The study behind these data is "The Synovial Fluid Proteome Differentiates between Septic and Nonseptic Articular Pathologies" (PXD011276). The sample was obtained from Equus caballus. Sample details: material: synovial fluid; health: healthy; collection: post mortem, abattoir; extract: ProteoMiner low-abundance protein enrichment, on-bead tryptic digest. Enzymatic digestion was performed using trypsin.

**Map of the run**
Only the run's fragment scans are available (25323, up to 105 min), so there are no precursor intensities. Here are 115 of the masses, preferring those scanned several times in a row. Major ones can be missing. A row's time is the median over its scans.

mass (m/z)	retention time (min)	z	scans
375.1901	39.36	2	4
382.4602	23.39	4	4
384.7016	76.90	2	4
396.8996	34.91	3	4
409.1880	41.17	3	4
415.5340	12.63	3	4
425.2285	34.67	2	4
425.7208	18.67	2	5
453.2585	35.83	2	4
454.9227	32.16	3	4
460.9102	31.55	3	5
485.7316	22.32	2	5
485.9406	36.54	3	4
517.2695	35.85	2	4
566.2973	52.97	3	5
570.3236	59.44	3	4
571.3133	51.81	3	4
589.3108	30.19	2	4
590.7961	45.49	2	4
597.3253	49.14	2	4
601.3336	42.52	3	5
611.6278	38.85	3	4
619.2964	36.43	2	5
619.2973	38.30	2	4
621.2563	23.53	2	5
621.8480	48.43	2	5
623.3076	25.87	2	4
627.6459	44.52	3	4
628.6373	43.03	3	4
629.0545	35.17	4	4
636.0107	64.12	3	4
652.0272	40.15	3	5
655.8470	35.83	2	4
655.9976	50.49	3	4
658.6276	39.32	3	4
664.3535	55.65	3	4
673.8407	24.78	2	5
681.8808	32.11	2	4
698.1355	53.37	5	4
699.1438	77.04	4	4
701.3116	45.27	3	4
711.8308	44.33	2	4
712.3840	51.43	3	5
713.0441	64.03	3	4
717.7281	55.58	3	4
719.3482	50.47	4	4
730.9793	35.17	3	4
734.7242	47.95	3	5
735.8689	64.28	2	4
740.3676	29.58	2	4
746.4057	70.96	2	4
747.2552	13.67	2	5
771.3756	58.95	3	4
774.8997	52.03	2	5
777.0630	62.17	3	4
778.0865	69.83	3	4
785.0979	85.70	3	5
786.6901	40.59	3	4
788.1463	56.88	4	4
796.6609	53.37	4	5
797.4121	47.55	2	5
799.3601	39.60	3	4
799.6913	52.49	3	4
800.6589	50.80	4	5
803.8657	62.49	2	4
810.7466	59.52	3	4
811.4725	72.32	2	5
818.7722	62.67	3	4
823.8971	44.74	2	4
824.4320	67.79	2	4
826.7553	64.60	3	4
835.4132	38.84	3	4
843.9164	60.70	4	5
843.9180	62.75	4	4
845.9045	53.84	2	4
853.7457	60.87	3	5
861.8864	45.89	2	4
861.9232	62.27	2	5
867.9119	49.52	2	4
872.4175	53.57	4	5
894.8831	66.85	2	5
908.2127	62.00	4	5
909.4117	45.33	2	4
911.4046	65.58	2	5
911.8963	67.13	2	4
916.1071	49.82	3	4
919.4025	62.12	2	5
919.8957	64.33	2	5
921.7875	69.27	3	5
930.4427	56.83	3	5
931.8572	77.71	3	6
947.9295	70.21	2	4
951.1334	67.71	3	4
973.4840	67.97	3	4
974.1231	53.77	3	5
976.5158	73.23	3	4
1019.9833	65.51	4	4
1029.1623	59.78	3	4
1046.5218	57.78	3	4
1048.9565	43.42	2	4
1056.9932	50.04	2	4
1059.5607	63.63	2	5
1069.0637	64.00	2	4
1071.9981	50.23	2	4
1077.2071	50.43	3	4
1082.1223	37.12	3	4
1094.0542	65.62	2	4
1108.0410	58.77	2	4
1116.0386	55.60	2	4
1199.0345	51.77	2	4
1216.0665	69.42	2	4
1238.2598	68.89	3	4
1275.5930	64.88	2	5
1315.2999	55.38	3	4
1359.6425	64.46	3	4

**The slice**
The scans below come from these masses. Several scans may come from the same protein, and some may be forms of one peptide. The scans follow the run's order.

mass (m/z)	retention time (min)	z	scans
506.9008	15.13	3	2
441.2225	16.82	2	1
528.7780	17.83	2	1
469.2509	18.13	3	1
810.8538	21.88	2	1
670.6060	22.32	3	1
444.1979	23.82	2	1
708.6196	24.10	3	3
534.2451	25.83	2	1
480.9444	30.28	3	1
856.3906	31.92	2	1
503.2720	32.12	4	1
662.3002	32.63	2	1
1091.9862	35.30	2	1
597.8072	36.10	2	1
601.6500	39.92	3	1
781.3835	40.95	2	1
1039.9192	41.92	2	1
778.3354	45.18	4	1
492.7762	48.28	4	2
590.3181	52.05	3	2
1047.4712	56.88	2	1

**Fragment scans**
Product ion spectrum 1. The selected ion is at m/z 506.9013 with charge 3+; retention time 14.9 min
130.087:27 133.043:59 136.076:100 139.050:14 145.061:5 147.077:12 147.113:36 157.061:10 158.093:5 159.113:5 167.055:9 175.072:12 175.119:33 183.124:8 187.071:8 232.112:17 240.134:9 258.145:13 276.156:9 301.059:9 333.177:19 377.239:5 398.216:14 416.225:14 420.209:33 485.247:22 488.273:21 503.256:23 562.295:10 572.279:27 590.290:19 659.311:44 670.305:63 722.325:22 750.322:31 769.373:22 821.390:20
Fragment annotation: y1 at 147.113, y2 at 276.156, y3 at 333.177, y4 at 420.209, y6 at 670.305, y7 at 769.373, b3++ at 158.093, b4 at 416.225, b5 at 503.256, b6 at 590.290, b7 at 750.322, y1-NH3 at 130.087, y2-H2O at 258.145, b4-H2O at 398.216, b5-H2O at 485.247, b6-H2O at 572.279, a6 at 562.295, a7 at 722.325, SG internal at 145.061, SS-CO internal at 147.077, SS-H2O internal at 157.061, SS internal at 175.072, GE internal at 187.071, Imm-C(cam) at 133.043, Imm-Y at 136.076
Putative peptide: RASTSSC[+57.0215]VYSSGEK
Chance of being right: 99%

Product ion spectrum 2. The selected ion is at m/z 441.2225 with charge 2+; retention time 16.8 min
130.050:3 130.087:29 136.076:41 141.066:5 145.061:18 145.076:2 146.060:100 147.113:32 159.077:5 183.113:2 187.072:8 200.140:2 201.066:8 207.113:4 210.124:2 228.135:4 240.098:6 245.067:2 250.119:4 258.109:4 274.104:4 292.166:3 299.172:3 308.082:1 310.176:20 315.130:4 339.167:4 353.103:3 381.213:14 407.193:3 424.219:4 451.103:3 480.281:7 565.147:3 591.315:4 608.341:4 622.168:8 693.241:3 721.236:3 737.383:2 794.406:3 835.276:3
Fragment annotation: y1 at 147.113, y2 at 310.176, y3 at 381.213, y4 at 480.281, y5 at 608.341, y6 at 737.383, y7 at 794.406, b2 at 145.061, b3 at 274.104, y1-NH3 at 130.087, y2-H2O at 292.166, y5-NH3 at 591.315, GE-CO internal at 159.077, GE internal at 187.072, QV-CO internal at 200.140, QV internal at 228.135, EQ-H2O internal at 240.098, EQ internal at 258.109, QVA internal at 299.172, GEQ internal at 315.130, Imm-Y at 136.076
Putative peptide: SGEQVAYK
Chance of being right: 99%

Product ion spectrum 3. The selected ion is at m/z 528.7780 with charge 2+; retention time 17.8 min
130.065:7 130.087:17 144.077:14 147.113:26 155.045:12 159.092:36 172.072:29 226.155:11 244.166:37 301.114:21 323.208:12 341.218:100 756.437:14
Fragment annotation: y1 at 147.113, y2 at 244.166, y3 at 341.218, y6 at 756.437, b2 at 172.072, b3 at 301.114, y1-NH3 at 130.087, y2-H2O at 226.155, y3-H2O at 323.208, b2-NH3 at 155.045, a2 at 144.077, Imm-W at 159.092
Putative peptide: NGEWTKPPK
Chance of being right: 99%

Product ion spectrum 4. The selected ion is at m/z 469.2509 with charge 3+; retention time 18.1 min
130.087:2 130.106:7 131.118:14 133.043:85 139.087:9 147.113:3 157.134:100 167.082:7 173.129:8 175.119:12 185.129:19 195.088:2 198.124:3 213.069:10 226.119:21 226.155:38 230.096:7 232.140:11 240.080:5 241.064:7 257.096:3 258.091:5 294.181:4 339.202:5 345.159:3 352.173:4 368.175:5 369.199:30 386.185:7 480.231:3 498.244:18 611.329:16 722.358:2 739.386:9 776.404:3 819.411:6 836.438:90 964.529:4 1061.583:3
Fragment annotation: y1 at 175.119, y2 at 232.140, y3 at 369.199, y4 at 498.244, y5 at 611.329, y6 at 739.386, y7 at 836.438, y8 at 964.529, y9 at 1061.583, b2 at 185.129, b3 at 345.159, y3-NH3 at 352.173, y4-H2O at 480.231, y6-NH3 at 722.358, y7-NH3 at 819.411, a2 at 157.134, HG internal at 195.088, PQ-CO internal at 198.124, PQ internal at 226.119, PK internal at 226.155, C[+57.0215]P-CO internal at 230.096, C[+57.0215]P internal at 258.091, PQI internal at 339.202, C[+57.0215]PK internal at 386.185, Imm-C(cam) at 133.043
Putative peptide: ALC[+57.0215]PKPQIEHGR
Chance of being right: 99%

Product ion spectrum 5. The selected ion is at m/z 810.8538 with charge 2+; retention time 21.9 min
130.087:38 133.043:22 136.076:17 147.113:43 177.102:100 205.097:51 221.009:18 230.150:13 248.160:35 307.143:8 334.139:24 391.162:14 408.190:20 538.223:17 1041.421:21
Fragment annotation: y1 at 147.113, y2 at 248.160, y3 at 408.190, b2 at 205.097, b3 at 334.139, b9 at 1041.421, y1-NH3 at 130.087, y2-H2O at 230.150, y3-NH3 at 391.162, a2 at 177.102, Imm-C(cam) at 133.043, Imm-Y at 136.076
Putative peptide: GFEYSERGDATC[+57.0215]TK
Chance of being right: 90%

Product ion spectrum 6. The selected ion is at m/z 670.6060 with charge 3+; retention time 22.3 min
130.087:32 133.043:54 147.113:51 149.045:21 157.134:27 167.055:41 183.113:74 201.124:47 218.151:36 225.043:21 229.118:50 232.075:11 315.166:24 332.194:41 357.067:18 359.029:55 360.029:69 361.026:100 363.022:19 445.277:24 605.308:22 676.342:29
Fragment annotation: y1 at 147.113, y2 at 218.151, y3 at 332.194, y4 at 445.277, y5 at 605.308, y6 at 676.342, b2 at 229.118, y1-NH3 at 130.087, y3-NH3 at 315.166, a2 at 201.124, AC[+57.0215] internal at 232.075, Imm-C(cam) at 133.043
Putative peptide: LDEC[+57.0215]C[+57.0215]HSEDSTAC[+57.0215]LNAK
Chance of being right: 90%

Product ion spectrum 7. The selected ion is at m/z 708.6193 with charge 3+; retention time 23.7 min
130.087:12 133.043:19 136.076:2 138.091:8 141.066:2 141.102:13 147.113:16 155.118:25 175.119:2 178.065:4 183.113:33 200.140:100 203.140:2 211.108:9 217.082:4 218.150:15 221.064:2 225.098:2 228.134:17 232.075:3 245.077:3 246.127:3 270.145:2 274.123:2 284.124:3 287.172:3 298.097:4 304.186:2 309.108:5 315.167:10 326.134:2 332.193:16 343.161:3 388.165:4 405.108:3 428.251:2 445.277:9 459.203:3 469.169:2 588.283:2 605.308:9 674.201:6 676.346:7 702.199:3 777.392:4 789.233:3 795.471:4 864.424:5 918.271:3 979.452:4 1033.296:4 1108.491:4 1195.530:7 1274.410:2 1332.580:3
Relative to scan 6, the neutral mass is about 114.04 Da heavier. Recurring here: scan 6's y1, y2, y3, y4, y5 and y6. Shifted by that mass: that scan's b2 to 343.161 (b3 here).
Fragment annotation: y1 at 147.113, y2 at 218.150, y3 at 332.193, y4 at 445.277, y5 at 605.308, y6 at 676.346, y7 at 777.392, y8 at 864.424, y9 at 979.452, y10 at 1108.491, y11 at 1195.530, y12 at 1332.580, b2 at 228.134, b3 at 343.161, y1-NH3 at 130.087, y4-NH3 at 428.251, y5-NH3 at 588.283, b2-NH3 at 211.108, b3-NH3 at 326.134, a2 at 200.140, a3 at 315.167, SE internal at 217.082, HS internal at 225.098, AC[+57.0215] internal at 232.075, DE internal at 245.077, C[+57.0215]L-CO internal at 246.127, C[+57.0215]L internal at 274.123, C[+57.0215]H internal at 298.097, C[+57.0215]LN internal at 388.165, DEC[+57.0215] internal at 405.108, AC[+57.0215]LN internal at 459.203, HSED internal at 469.169, Imm-C(cam) at 133.043
Putative peptide: NLDEC[+57.0215]C[+57.0215]HSEDSTAC[+57.0215]LNAK
Chance of being right: 99%

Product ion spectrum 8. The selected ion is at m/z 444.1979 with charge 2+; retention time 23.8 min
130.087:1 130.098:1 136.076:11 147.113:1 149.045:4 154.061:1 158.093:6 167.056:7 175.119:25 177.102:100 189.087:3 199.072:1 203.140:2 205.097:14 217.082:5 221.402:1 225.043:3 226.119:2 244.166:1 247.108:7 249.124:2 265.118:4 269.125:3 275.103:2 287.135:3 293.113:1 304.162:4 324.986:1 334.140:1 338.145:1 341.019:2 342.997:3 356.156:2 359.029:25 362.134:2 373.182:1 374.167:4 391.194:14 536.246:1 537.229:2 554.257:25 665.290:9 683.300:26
Fragment annotation: y1 at 175.119, y2 at 304.162, y3 at 391.194, y4 at 554.257, y5 at 683.300, b2 at 205.097, b3 at 334.140, y1-NH3 at 158.093, y2-NH3 at 287.135, y3-H2O at 373.182, y3-NH3 at 374.167, y4-H2O at 536.246, y4-NH3 at 537.229, y5-H2O at 665.290, a2 at 177.102, SE-CO internal at 189.087, SE-H2O internal at 199.072, SE internal at 217.082, EY-CO internal at 265.118, EY-H2O internal at 275.103, EY internal at 293.113, Imm-Y at 136.076
Putative peptide: GFEYSER
Chance of being right: 99%

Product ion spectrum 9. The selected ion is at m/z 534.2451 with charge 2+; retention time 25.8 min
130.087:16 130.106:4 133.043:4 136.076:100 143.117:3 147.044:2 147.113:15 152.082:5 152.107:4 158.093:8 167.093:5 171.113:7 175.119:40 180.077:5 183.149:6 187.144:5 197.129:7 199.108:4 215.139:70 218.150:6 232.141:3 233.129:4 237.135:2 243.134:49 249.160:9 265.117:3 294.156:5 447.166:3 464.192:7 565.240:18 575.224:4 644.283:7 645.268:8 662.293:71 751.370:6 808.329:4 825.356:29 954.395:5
Fragment annotation: y1 at 175.119, y3 at 464.192, y4 at 565.240, y5 at 662.293, y6 at 825.356, y7 at 954.395, b2 at 243.134, y1-NH3 at 158.093, y3-NH3 at 447.166, y5-H2O at 644.283, y5-NH3 at 645.268, y6-NH3 at 808.329, a2 at 215.139, PT-CO internal at 171.113, PT internal at 199.108, Imm-C(cam) at 133.043, Imm-Y at 136.076
Putative peptide: LEYPTC[+57.0215]ER
Chance of being right: 99%

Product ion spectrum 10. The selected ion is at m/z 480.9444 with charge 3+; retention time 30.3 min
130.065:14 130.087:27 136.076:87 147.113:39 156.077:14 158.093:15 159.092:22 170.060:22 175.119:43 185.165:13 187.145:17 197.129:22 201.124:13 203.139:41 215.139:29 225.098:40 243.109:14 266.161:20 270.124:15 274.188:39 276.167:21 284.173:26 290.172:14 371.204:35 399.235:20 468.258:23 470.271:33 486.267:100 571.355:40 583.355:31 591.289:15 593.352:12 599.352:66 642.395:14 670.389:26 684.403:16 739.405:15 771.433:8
Fragment annotation: y1 at 147.113, y2 at 284.173, y3 at 371.204, y4 at 470.271, y5 at 583.355, y6 at 684.403, y7 at 771.433, b3 at 399.235, b4 at 486.267, b5 at 599.352, b6 at 670.389, y1-NH3 at 130.087, y2-H2O at 266.161, b4-H2O at 468.258, b7-H2O at 739.405, a5 at 571.355, a6 at 642.395, TL-CO internal at 187.145, TL-H2O internal at 197.129, SI internal at 201.124, TL internal at 215.139, SH internal at 225.098
Putative peptide: RLESIASTLVSHK
Chance of being right: 99%

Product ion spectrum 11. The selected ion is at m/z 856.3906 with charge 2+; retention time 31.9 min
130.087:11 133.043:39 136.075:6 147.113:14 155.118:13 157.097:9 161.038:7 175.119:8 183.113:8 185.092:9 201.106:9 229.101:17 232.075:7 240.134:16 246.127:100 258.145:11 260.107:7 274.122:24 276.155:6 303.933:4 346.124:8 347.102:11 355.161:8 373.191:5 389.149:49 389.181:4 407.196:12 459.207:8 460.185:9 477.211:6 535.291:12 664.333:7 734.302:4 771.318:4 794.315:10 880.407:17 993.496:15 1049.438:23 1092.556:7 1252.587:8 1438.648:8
Fragment annotation: y1 at 147.113, y2 at 276.155, y3 at 407.196, y4 at 535.291, y5 at 664.333, y7 at 880.407, y8 at 993.496, y9 at 1092.556, y10 at 1252.587, y12 at 1438.648, b2 at 274.122, b3 at 389.149, b4 at 460.185, y1-NH3 at 130.087, y2-H2O at 258.145, y3-H2O at 389.181, a1 at 133.043, a2 at 246.127, AC[+57.0215] internal at 232.075, C[+57.0215]V internal at 260.107, SEE internal at 346.124, DAC[+57.0215] internal at 347.102, C[+57.0215]VI internal at 373.191, ISEE internal at 459.207
Putative peptide: C[+57.0215]LDAC[+57.0215]VISEEKMEK
Chance of being right: 99%

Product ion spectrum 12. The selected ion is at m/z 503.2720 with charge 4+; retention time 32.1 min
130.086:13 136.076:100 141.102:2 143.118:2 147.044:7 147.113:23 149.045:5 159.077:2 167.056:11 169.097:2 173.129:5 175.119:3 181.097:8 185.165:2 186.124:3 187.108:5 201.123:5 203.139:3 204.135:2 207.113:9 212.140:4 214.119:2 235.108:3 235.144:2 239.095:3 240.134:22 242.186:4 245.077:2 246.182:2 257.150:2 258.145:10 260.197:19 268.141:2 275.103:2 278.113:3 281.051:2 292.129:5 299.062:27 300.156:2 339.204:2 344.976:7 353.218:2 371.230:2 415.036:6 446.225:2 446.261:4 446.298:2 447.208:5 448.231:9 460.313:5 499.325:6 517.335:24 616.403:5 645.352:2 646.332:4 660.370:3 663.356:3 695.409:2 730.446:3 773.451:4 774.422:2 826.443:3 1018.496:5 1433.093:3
Fragment annotation: y1 at 147.113, y2 at 260.197, y4 at 460.313, y5 at 517.335, y6 at 616.403, y7 at 730.446, b2 at 292.129, b3 at 448.231, b5 at 646.332, b6 at 774.422, b8 at 1018.496, y1-NH3 at 130.086, y2-H2O at 242.186, y5-H2O at 499.325, b2-NH3 at 275.103, GT internal at 159.077, TV-CO internal at 173.129, NV-CO internal at 186.124, TV internal at 201.123, NV internal at 214.119, KE-H2O internal at 240.134, ED internal at 245.077, KE internal at 258.145, YN internal at 278.113, GTVL internal at 371.230, Imm-Y at 136.076
Putative peptide: YQRPTKEDVYNVGTVLK
Chance of being right: 99%

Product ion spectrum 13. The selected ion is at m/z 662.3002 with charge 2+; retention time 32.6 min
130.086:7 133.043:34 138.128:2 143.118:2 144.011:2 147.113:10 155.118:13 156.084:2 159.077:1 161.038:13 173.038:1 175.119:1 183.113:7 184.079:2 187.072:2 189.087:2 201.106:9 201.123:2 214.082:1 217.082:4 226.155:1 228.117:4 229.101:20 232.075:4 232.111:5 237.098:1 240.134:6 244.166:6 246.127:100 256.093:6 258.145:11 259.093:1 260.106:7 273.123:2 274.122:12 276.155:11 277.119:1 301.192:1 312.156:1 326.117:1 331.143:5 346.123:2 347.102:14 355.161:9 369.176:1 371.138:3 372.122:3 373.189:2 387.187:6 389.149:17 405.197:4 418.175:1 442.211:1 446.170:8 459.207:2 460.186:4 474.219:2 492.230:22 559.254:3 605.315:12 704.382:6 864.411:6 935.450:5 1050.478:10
Compared with scan 11, this peptide measures about 388.18 Da lighter. The peaks in common include that scan's b2, b3, b4, y1 and y2. Shifted by that mass: that scan's y7 to 492.230 (y4 here), y8 to 605.315 (y5 here), y9 to 704.382 (y6 here), y10 to 864.411 (y7 here), y12 to 1050.478 (y9 here).
Fragment annotation: y1 at 147.113, y2 at 276.155, y3 at 405.197, y4 at 492.230, y5 at 605.315, y6 at 704.382, y7 at 864.411, y8 at 935.450, y9 at 1050.478, b2 at 274.122, b3 at 389.149, b4 at 460.186, y1-NH3 at 130.086, y2-H2O at 258.145, y3-H2O at 387.187, y4-H2O at 474.219, b3-H2O at 371.138, a1 at 133.043, a2 at 246.127, DA-CO internal at 159.077, IS-H2O internal at 183.113, DA internal at 187.072, SE-CO internal at 189.087, IS internal at 201.123, SE internal at 217.082, AC[+57.0215] internal at 232.075, C[+57.0215]V-CO internal at 232.111, EE internal at 259.093, C[+57.0215]V internal at 260.106, AC[+57.0215]V internal at 331.143, SEE internal at 346.123, DAC[+57.0215] internal at 347.102, C[+57.0215]VI internal at 373.189, DAC[+57.0215]V internal at 446.170, ISEE internal at 459.207
Putative peptide: C[+57.0215]LDAC[+57.0215]VISEEK
Chance of being right: 99%

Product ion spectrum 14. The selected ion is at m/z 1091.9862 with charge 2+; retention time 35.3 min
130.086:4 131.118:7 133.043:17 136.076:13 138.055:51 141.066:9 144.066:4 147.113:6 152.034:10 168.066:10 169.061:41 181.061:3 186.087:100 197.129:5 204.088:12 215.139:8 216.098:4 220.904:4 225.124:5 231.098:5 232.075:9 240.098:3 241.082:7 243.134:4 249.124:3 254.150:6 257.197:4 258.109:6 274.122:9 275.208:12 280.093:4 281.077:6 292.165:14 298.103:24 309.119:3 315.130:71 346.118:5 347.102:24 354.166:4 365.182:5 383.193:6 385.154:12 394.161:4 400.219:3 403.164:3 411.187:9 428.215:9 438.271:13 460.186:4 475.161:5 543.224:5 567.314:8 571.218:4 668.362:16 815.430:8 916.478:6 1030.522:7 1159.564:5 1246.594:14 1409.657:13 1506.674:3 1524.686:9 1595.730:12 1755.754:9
Fragment annotation: y1 at 147.113, y2 at 275.208, y3 at 438.271, y4 at 567.314, y5 at 668.362, y6 at 815.430, y7 at 916.478, y8 at 1030.522, y9 at 1159.564, y10 at 1246.594, y11 at 1409.657, y12 at 1524.686, y13 at 1595.730, y14 at 1755.754, b2 at 186.087, b3 at 315.130, b4 at 428.215, y1-NH3 at 130.086, y2-H2O at 257.197, y12-H2O at 1506.674, b2-NH3 at 169.061, b3-NH3 at 298.103, b4-NH3 at 411.187, b5-NH3 at 571.218, a4 at 400.219, EL-CO internal at 215.139, NT internal at 216.098, EL-H2O internal at 225.124, TE internal at 231.098, C[+57.0215]A internal at 232.075, QE-H2O internal at 240.098, EL internal at 243.134, TF internal at 249.124, QE internal at 258.109, LC[+57.0215] internal at 274.122, YK internal at 292.165, C[+57.0215]AD internal at 347.102, ELC[+57.0215]-H2O internal at 385.154, TEY internal at 394.161, ELC[+57.0215] internal at 403.164, LC[+57.0215]AD internal at 460.186, Imm-C(cam) at 133.043, Imm-Y at 136.076
Putative peptide: GQELC[+57.0215]ADYSENTFTEYKK
Chance of being right: 99%

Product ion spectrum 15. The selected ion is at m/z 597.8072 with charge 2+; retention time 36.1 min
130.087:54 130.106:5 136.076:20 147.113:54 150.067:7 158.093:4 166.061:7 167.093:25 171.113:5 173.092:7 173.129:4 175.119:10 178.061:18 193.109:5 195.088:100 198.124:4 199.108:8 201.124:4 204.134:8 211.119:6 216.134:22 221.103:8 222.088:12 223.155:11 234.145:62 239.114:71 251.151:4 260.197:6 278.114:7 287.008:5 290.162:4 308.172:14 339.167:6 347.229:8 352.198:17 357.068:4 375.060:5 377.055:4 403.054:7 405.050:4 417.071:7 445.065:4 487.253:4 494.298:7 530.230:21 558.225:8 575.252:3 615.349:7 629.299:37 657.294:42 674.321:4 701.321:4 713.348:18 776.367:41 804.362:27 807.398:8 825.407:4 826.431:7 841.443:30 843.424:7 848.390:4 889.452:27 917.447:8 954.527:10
Fragment annotation: y1 at 147.113, y2 at 234.145, y3 at 347.229, y4 at 494.298, y7 at 843.424, b2 at 239.114, b3 at 352.198, b6 at 701.321, b7 at 848.390, y1-NH3 at 130.087, y2-H2O at 216.134, y7-H2O at 825.407, b2-H2O at 221.103, a2 at 211.119
Putative peptide: THIPEVFLSK, carrying an aluminium ion in place of three protons (+23.958 Da) at an undetermined site
Chance of being right: 90%

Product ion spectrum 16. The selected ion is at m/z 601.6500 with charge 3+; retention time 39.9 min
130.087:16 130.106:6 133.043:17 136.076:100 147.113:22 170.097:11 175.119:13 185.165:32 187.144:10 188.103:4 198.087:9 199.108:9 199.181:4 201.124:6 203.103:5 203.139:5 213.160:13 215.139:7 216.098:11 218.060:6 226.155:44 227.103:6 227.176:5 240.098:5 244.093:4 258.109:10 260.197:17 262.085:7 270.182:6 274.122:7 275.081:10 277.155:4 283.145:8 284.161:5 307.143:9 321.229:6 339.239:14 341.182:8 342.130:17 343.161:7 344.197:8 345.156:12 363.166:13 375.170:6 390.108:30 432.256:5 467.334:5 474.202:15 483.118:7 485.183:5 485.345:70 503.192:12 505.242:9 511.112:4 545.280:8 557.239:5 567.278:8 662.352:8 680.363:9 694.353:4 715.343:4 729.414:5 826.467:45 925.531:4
Fragment annotation: y1 at 147.113, y2 at 260.197, y4 at 485.345, y6 at 729.414, y7 at 826.467, y8 at 925.531, b2 at 213.160, b7 at 715.343, y1-NH3 at 130.087, y4-H2O at 467.334, a2 at 185.165, PE-CO internal at 199.108, C[+57.0215]G internal at 218.060, PK internal at 226.155, PE internal at 227.103, LC[+57.0215] internal at 274.122, C[+57.0215]GG internal at 275.081, LY internal at 277.155, PKL internal at 339.239, DPK internal at 341.182, PED internal at 342.130, GGDL internal at 343.161, C[+57.0215]GGD internal at 390.108, PEDPK internal at 567.278, PEDPKL internal at 680.363, Imm-C(cam) at 133.043, Imm-Y at 136.076
Putative peptide: VLC[+57.0215]GGDLYVPEDPKLK
Chance of being right: 99%

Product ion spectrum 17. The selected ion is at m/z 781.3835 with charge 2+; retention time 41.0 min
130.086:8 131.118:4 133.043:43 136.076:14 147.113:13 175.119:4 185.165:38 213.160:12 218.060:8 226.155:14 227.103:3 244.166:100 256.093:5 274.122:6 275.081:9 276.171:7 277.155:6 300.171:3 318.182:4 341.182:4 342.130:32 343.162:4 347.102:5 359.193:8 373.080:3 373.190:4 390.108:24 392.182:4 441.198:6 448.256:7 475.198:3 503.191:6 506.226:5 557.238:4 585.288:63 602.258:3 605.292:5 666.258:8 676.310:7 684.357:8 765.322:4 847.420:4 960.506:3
Relative to scan 16, this peptide measures about 241.18 Da lighter. Recurring here: that scan's b2 and y1. Moved by the same mass: that scan's y4 to 244.166 (y2 here), y7 to 585.288 (y5 here), y8 to 684.357 (y6 here).
Fragment annotation: y1 at 147.113, y2 at 244.166, y3 at 359.193, y5 at 585.288, y6 at 684.357, y7 at 847.420, y8 at 960.506, b2 at 213.160, b3 at 373.190, b6 at 602.258, y1-NH3 at 130.086, y2-H2O at 226.155, y3-H2O at 341.182, a2 at 185.165, C[+57.0215]G internal at 218.060, PE internal at 227.103, LC[+57.0215] internal at 274.122, C[+57.0215]GG internal at 275.081, LY internal at 277.155, PED internal at 342.130, GGDL internal at 343.162, C[+57.0215]GGD internal at 390.108, DLY internal at 392.182, VPED internal at 441.198, Imm-C(cam) at 133.043, Imm-Y at 136.076
Putative peptide: VLC[+57.0215]GGDLYVPEDPK
Chance of being right: 99%

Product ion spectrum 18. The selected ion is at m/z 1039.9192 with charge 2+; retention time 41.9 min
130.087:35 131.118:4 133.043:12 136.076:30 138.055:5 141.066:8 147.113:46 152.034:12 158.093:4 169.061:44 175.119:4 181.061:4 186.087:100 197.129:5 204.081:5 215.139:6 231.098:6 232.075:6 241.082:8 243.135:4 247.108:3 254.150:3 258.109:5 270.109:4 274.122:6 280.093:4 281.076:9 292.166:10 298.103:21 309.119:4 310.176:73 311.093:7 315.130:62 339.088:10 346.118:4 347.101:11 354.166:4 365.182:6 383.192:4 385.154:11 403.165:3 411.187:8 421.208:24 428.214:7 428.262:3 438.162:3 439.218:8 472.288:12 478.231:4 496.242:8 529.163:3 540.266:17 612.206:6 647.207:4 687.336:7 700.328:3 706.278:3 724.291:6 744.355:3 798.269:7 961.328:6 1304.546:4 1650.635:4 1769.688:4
Relative to scan 14, this peptide measures about 104.13 Da lighter. Recurring here: scan 14's b2, b3, b4 and y1.
Fragment annotation: y1 at 147.113, y2 at 310.176, y3 at 439.218, y4 at 540.266, y5 at 687.336, b2 at 186.087, b3 at 315.130, b4 at 428.214, b7 at 798.269, b8 at 961.328, y1-NH3 at 130.087, y2-H2O at 292.166, y3-H2O at 421.208, b2-NH3 at 169.061, b3-NH3 at 298.103, b4-NH3 at 411.187, a2 at 158.093, C[+57.0215]A-CO internal at 204.081, EL-CO internal at 215.139, TE internal at 231.098, C[+57.0215]A internal at 232.075, EL internal at 243.135, QE internal at 258.109, LC[+57.0215] internal at 274.122, ELC[+57.0215]-H2O internal at 385.154, ELC[+57.0215] internal at 403.165, Imm-C(cam) at 133.043, Imm-Y at 136.076
Putative peptide: GQELC[+57.0215]ADYSENTFTEYK with an aluminium ion in place of three protons (+23.958 Da); the site is not settled
Chance of being right: 90%

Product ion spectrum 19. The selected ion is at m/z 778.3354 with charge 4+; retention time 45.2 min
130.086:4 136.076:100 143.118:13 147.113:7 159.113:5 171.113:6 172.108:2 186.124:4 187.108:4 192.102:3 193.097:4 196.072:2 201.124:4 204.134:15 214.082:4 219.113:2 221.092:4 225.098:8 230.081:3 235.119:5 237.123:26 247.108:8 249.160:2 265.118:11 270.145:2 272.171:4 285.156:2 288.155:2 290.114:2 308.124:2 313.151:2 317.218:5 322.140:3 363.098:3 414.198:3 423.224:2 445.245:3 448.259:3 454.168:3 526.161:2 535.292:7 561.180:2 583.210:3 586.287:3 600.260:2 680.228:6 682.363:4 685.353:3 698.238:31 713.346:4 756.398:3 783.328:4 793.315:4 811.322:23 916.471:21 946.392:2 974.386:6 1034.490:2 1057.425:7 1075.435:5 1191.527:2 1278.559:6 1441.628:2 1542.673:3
Fragment annotation: y1 at 147.113, y2 at 204.134, y3 at 317.218, y3++ at 159.113, y4 at 448.259, y5 at 535.292, y6 at 682.363, y8 at 916.471, y10 at 1191.527, y11 at 1278.559, y12 at 1441.628, y13 at 1542.673, b2 at 225.098, b5 at 454.168, b6 at 583.210, b7 at 698.238, b8 at 811.322, b9 at 974.386, b10 at 1075.435, y1-NH3 at 130.086, y2-H2O at 186.124, y2-NH3 at 187.108, b7-H2O at 680.228, b8-H2O at 793.315, b10-H2O at 1057.425, a8 at 783.328, a9 at 946.392, IG-CO internal at 143.118, IG internal at 171.113, YG-CO internal at 193.097, VT internal at 201.124, YG internal at 221.092, PH internal at 235.119, YT-CO internal at 237.123, YT-H2O internal at 247.108, YT internal at 265.118, SVT-H2O internal at 270.145, SVT internal at 288.155, YGS-H2O internal at 290.114, YGS internal at 308.124, TYG internal at 322.140, SC[+57.0215]D internal at 363.098, YSC[+57.0215]D internal at 526.161, PHFSM internal at 600.260, PHFSMI internal at 713.346, Imm-Y at 136.076
Putative peptide: HSGGDEDIYTYGSSVTYSC[+57.0215]DPHFSMIGK
Chance of being right: 99%

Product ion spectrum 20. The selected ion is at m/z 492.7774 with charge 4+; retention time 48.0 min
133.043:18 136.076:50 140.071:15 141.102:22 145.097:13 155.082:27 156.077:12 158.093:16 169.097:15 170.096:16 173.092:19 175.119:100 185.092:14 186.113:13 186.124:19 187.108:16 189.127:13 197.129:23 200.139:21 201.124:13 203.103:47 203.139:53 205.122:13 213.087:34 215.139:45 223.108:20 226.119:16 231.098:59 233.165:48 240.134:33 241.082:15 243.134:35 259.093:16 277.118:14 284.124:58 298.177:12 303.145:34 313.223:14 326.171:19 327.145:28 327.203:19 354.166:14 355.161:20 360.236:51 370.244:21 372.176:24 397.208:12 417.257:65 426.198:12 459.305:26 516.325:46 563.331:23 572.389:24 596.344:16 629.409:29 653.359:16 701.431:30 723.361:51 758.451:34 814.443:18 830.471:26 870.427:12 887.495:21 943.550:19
Fragment annotation: y1 at 175.119, y3 at 360.236, y4 at 459.305, y5 at 572.389, y6 at 701.431, y7 at 830.471, y8 at 943.550, b3 at 370.244, b6 at 653.359, y1-NH3 at 158.093, b2-NH3 at 240.134, PDA internal at 284.124, LPD internal at 326.171, ELE-H2O internal at 354.166, PDAA internal at 355.161, ELE internal at 372.176, LPDA internal at 397.208, PDAAA internal at 426.198
Putative peptide: [+57.0215]-AKLPDAAATELEELVGKR
Chance of being right: 30%

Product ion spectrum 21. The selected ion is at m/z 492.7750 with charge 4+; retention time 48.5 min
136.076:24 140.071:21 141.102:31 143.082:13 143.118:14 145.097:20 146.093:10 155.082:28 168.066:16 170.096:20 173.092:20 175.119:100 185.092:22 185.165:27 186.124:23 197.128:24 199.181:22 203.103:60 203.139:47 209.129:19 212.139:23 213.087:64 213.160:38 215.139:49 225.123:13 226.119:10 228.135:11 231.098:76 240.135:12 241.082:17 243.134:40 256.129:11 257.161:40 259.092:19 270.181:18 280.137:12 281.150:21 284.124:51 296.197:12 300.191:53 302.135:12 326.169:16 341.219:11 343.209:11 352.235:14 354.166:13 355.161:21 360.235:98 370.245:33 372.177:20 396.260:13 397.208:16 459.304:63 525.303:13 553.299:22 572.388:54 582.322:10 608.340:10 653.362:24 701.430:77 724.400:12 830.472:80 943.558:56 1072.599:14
Fragment annotation: y1 at 175.119, y3 at 360.235, y4 at 459.304, y5 at 572.388, y6 at 701.430, y7 at 830.472, y8 at 943.558, y9 at 1072.599, b2 at 257.161, b3 at 370.245, b5 at 582.322, b6 at 653.362, b7 at 724.400, y3-NH3 at 343.209, b2-NH3 at 240.135, b3-H2O at 352.235, LVG internal at 270.181, PDA internal at 284.124, ATE internal at 302.135, LPD internal at 326.169, ELE-H2O internal at 354.166, PDAA internal at 355.161, ELE internal at 372.177, LPDA internal at 397.208
Putative peptide: [+57.0215]-AKLPDAAATELEELVGKR
Chance of being right: 40%
Competing matches: AK[+57.0215]LPDAAATELEELVGKR [25%]
Too few site-determining ions to place the modification firmly.

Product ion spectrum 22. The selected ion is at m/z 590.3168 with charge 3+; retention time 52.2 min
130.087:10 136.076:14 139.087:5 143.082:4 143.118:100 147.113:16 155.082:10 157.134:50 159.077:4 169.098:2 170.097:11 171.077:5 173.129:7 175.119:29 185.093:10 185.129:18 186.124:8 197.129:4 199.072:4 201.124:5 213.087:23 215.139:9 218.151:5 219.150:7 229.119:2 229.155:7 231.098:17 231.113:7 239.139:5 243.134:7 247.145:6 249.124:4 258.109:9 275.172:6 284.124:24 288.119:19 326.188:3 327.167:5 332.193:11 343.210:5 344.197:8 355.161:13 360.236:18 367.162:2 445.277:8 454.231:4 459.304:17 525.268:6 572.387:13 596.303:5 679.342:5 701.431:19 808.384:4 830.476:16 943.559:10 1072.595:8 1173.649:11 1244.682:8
Fragment annotation: y1 at 175.119, y3 at 360.236, y4 at 459.304, y5 at 572.387, y6 at 701.431, y7 at 830.476, y8 at 943.559, y9 at 1072.595, y10 at 1173.649, y11 at 1244.682, b4 at 454.231, b5 at 525.268, b6 at 596.303, y3-NH3 at 343.210, b7-H2O at 679.342, b8-H2O at 808.384, a1 at 143.118, AA internal at 143.082, PD-CO internal at 185.093, GK internal at 186.124, PD internal at 213.087, EL-CO internal at 215.139, TE internal at 231.098, EL internal at 243.134, DAA internal at 258.109, PDA internal at 284.124, PDAA internal at 355.161
Putative peptide: [+57.0215]-LPDAAATELEELVGKR
Chance of being right: 40%

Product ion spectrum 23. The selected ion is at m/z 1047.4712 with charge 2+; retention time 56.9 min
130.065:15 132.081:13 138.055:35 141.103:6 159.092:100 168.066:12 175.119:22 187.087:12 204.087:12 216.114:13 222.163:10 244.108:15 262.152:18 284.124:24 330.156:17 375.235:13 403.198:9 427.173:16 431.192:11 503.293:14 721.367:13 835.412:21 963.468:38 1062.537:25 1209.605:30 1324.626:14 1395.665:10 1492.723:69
Fragment annotation: y1 at 175.119, y2 at 262.152, y3 at 375.235, y4 at 503.293, y6 at 721.367, y7 at 835.412, y8 at 963.468, y9 at 1062.537, y10 at 1209.605, y11 at 1324.626, y12 at 1395.665, y13 at 1492.723, GW-CO internal at 216.114, GW internal at 244.108, PAD internal at 284.124, PADF internal at 431.192, Imm-W at 159.092
Putative peptide: GGGWDEPADFVQNSMQLSR
Chance of being right: 99%

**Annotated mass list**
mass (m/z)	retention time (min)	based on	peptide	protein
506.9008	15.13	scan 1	RASTSSC[+57.0215]VYSSGEK	C4BPA
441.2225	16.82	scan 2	SGEQVAYK	CFH
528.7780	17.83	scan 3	NGEWTKPPK	CFH
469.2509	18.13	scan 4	ALC[+57.0215]PKPQIEHGR	C4BPA
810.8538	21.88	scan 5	GFEYSERGDATC[+57.0215]TK	CFH
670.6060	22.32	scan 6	LDEC[+57.0215]C[+57.0215]HSEDSTAC[+57.0215]LNAK	Vitamin D-binding protein (F6T0P6)
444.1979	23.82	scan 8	GFEYSER	CFH
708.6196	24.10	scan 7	NLDEC[+57.0215]C[+57.0215]HSEDSTAC[+57.0215]LNAK	Vitamin D-binding protein (F6T0P6)
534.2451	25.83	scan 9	LEYPTC[+57.0215]ER	CFH
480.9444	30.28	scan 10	RLESIASTLVSHK	ANKFY1
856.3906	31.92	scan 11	C[+57.0215]LDAC[+57.0215]VISEEKMEK	CFH
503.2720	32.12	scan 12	YQRPTKEDVYNVGTVLK	C4BPA
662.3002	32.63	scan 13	C[+57.0215]LDAC[+57.0215]VISEEK	CFH
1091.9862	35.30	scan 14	GQELC[+57.0215]ADYSENTFTEYKK	Vitamin D-binding protein (F6T0P6)
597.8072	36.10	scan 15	THIPEVFLSK plus an aluminium ion in place of three protons (+23.958 Da), site not determined	Vitamin D-binding protein (F6T0P6)
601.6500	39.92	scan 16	VLC[+57.0215]GGDLYVPEDPKLK	4-trimethylaminobutyraldehyde dehydrogenase (A0A9L0S1T3)
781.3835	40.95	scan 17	VLC[+57.0215]GGDLYVPEDPK	4-trimethylaminobutyraldehyde dehydrogenase (A0A9L0S1T3)
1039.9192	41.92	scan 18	GQELC[+57.0215]ADYSENTFTEYK with an aluminium ion in place of three protons (+23.958 Da) (unlocalised)	Vitamin D-binding protein (F6T0P6)
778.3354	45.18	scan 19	HSGGDEDIYTYGSSVTYSC[+57.0215]DPHFSMIGK	C4BPA
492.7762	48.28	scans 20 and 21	[+57.0215]-AKLPDAAATELEELVGKR (only a guess)	Vitamin D-binding protein (F6T0P6), if the peptide is right
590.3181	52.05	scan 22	[+57.0215]-LPDAAATELEELVGKR (only a guess)	Vitamin D-binding protein (F6T0P6), if the peptide is right
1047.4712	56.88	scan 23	GGGWDEPADFVQNSMQLSR	IQGAP1

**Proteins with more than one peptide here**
- Scans 1, 4, 12 and 19: 4 peptides of Complement component 4 binding protein alpha (C4BPA, A0A3Q2HVB6). These scans cover residues 303-330, 433-449, 501-514 and 599-610 of its 714 residues.
- Scans 2, 3, 5, 8, 9, 11 and 13: 7 peptides of Complement factor H (CFH, F7E3H8). These scans cover residues 248-261, 1024-1031, 1109-1131 and 1178-1185 of its 1192 residues.
- Scans 6, 7, 14, 15 and 18: 5 peptides of Vitamin D-binding protein (GC, F6T0P6). These scans cover residues 368-377, 385-402 and 417-434 of its 488 residues. Scans 20, 21 and 22 may belong here too.
- Scans 16 and 17: 2 peptides of 4-trimethylaminobutyraldehyde dehydrogenase (A0A9L0S1T3). These scans cover residues 377-392 of its 524 residues.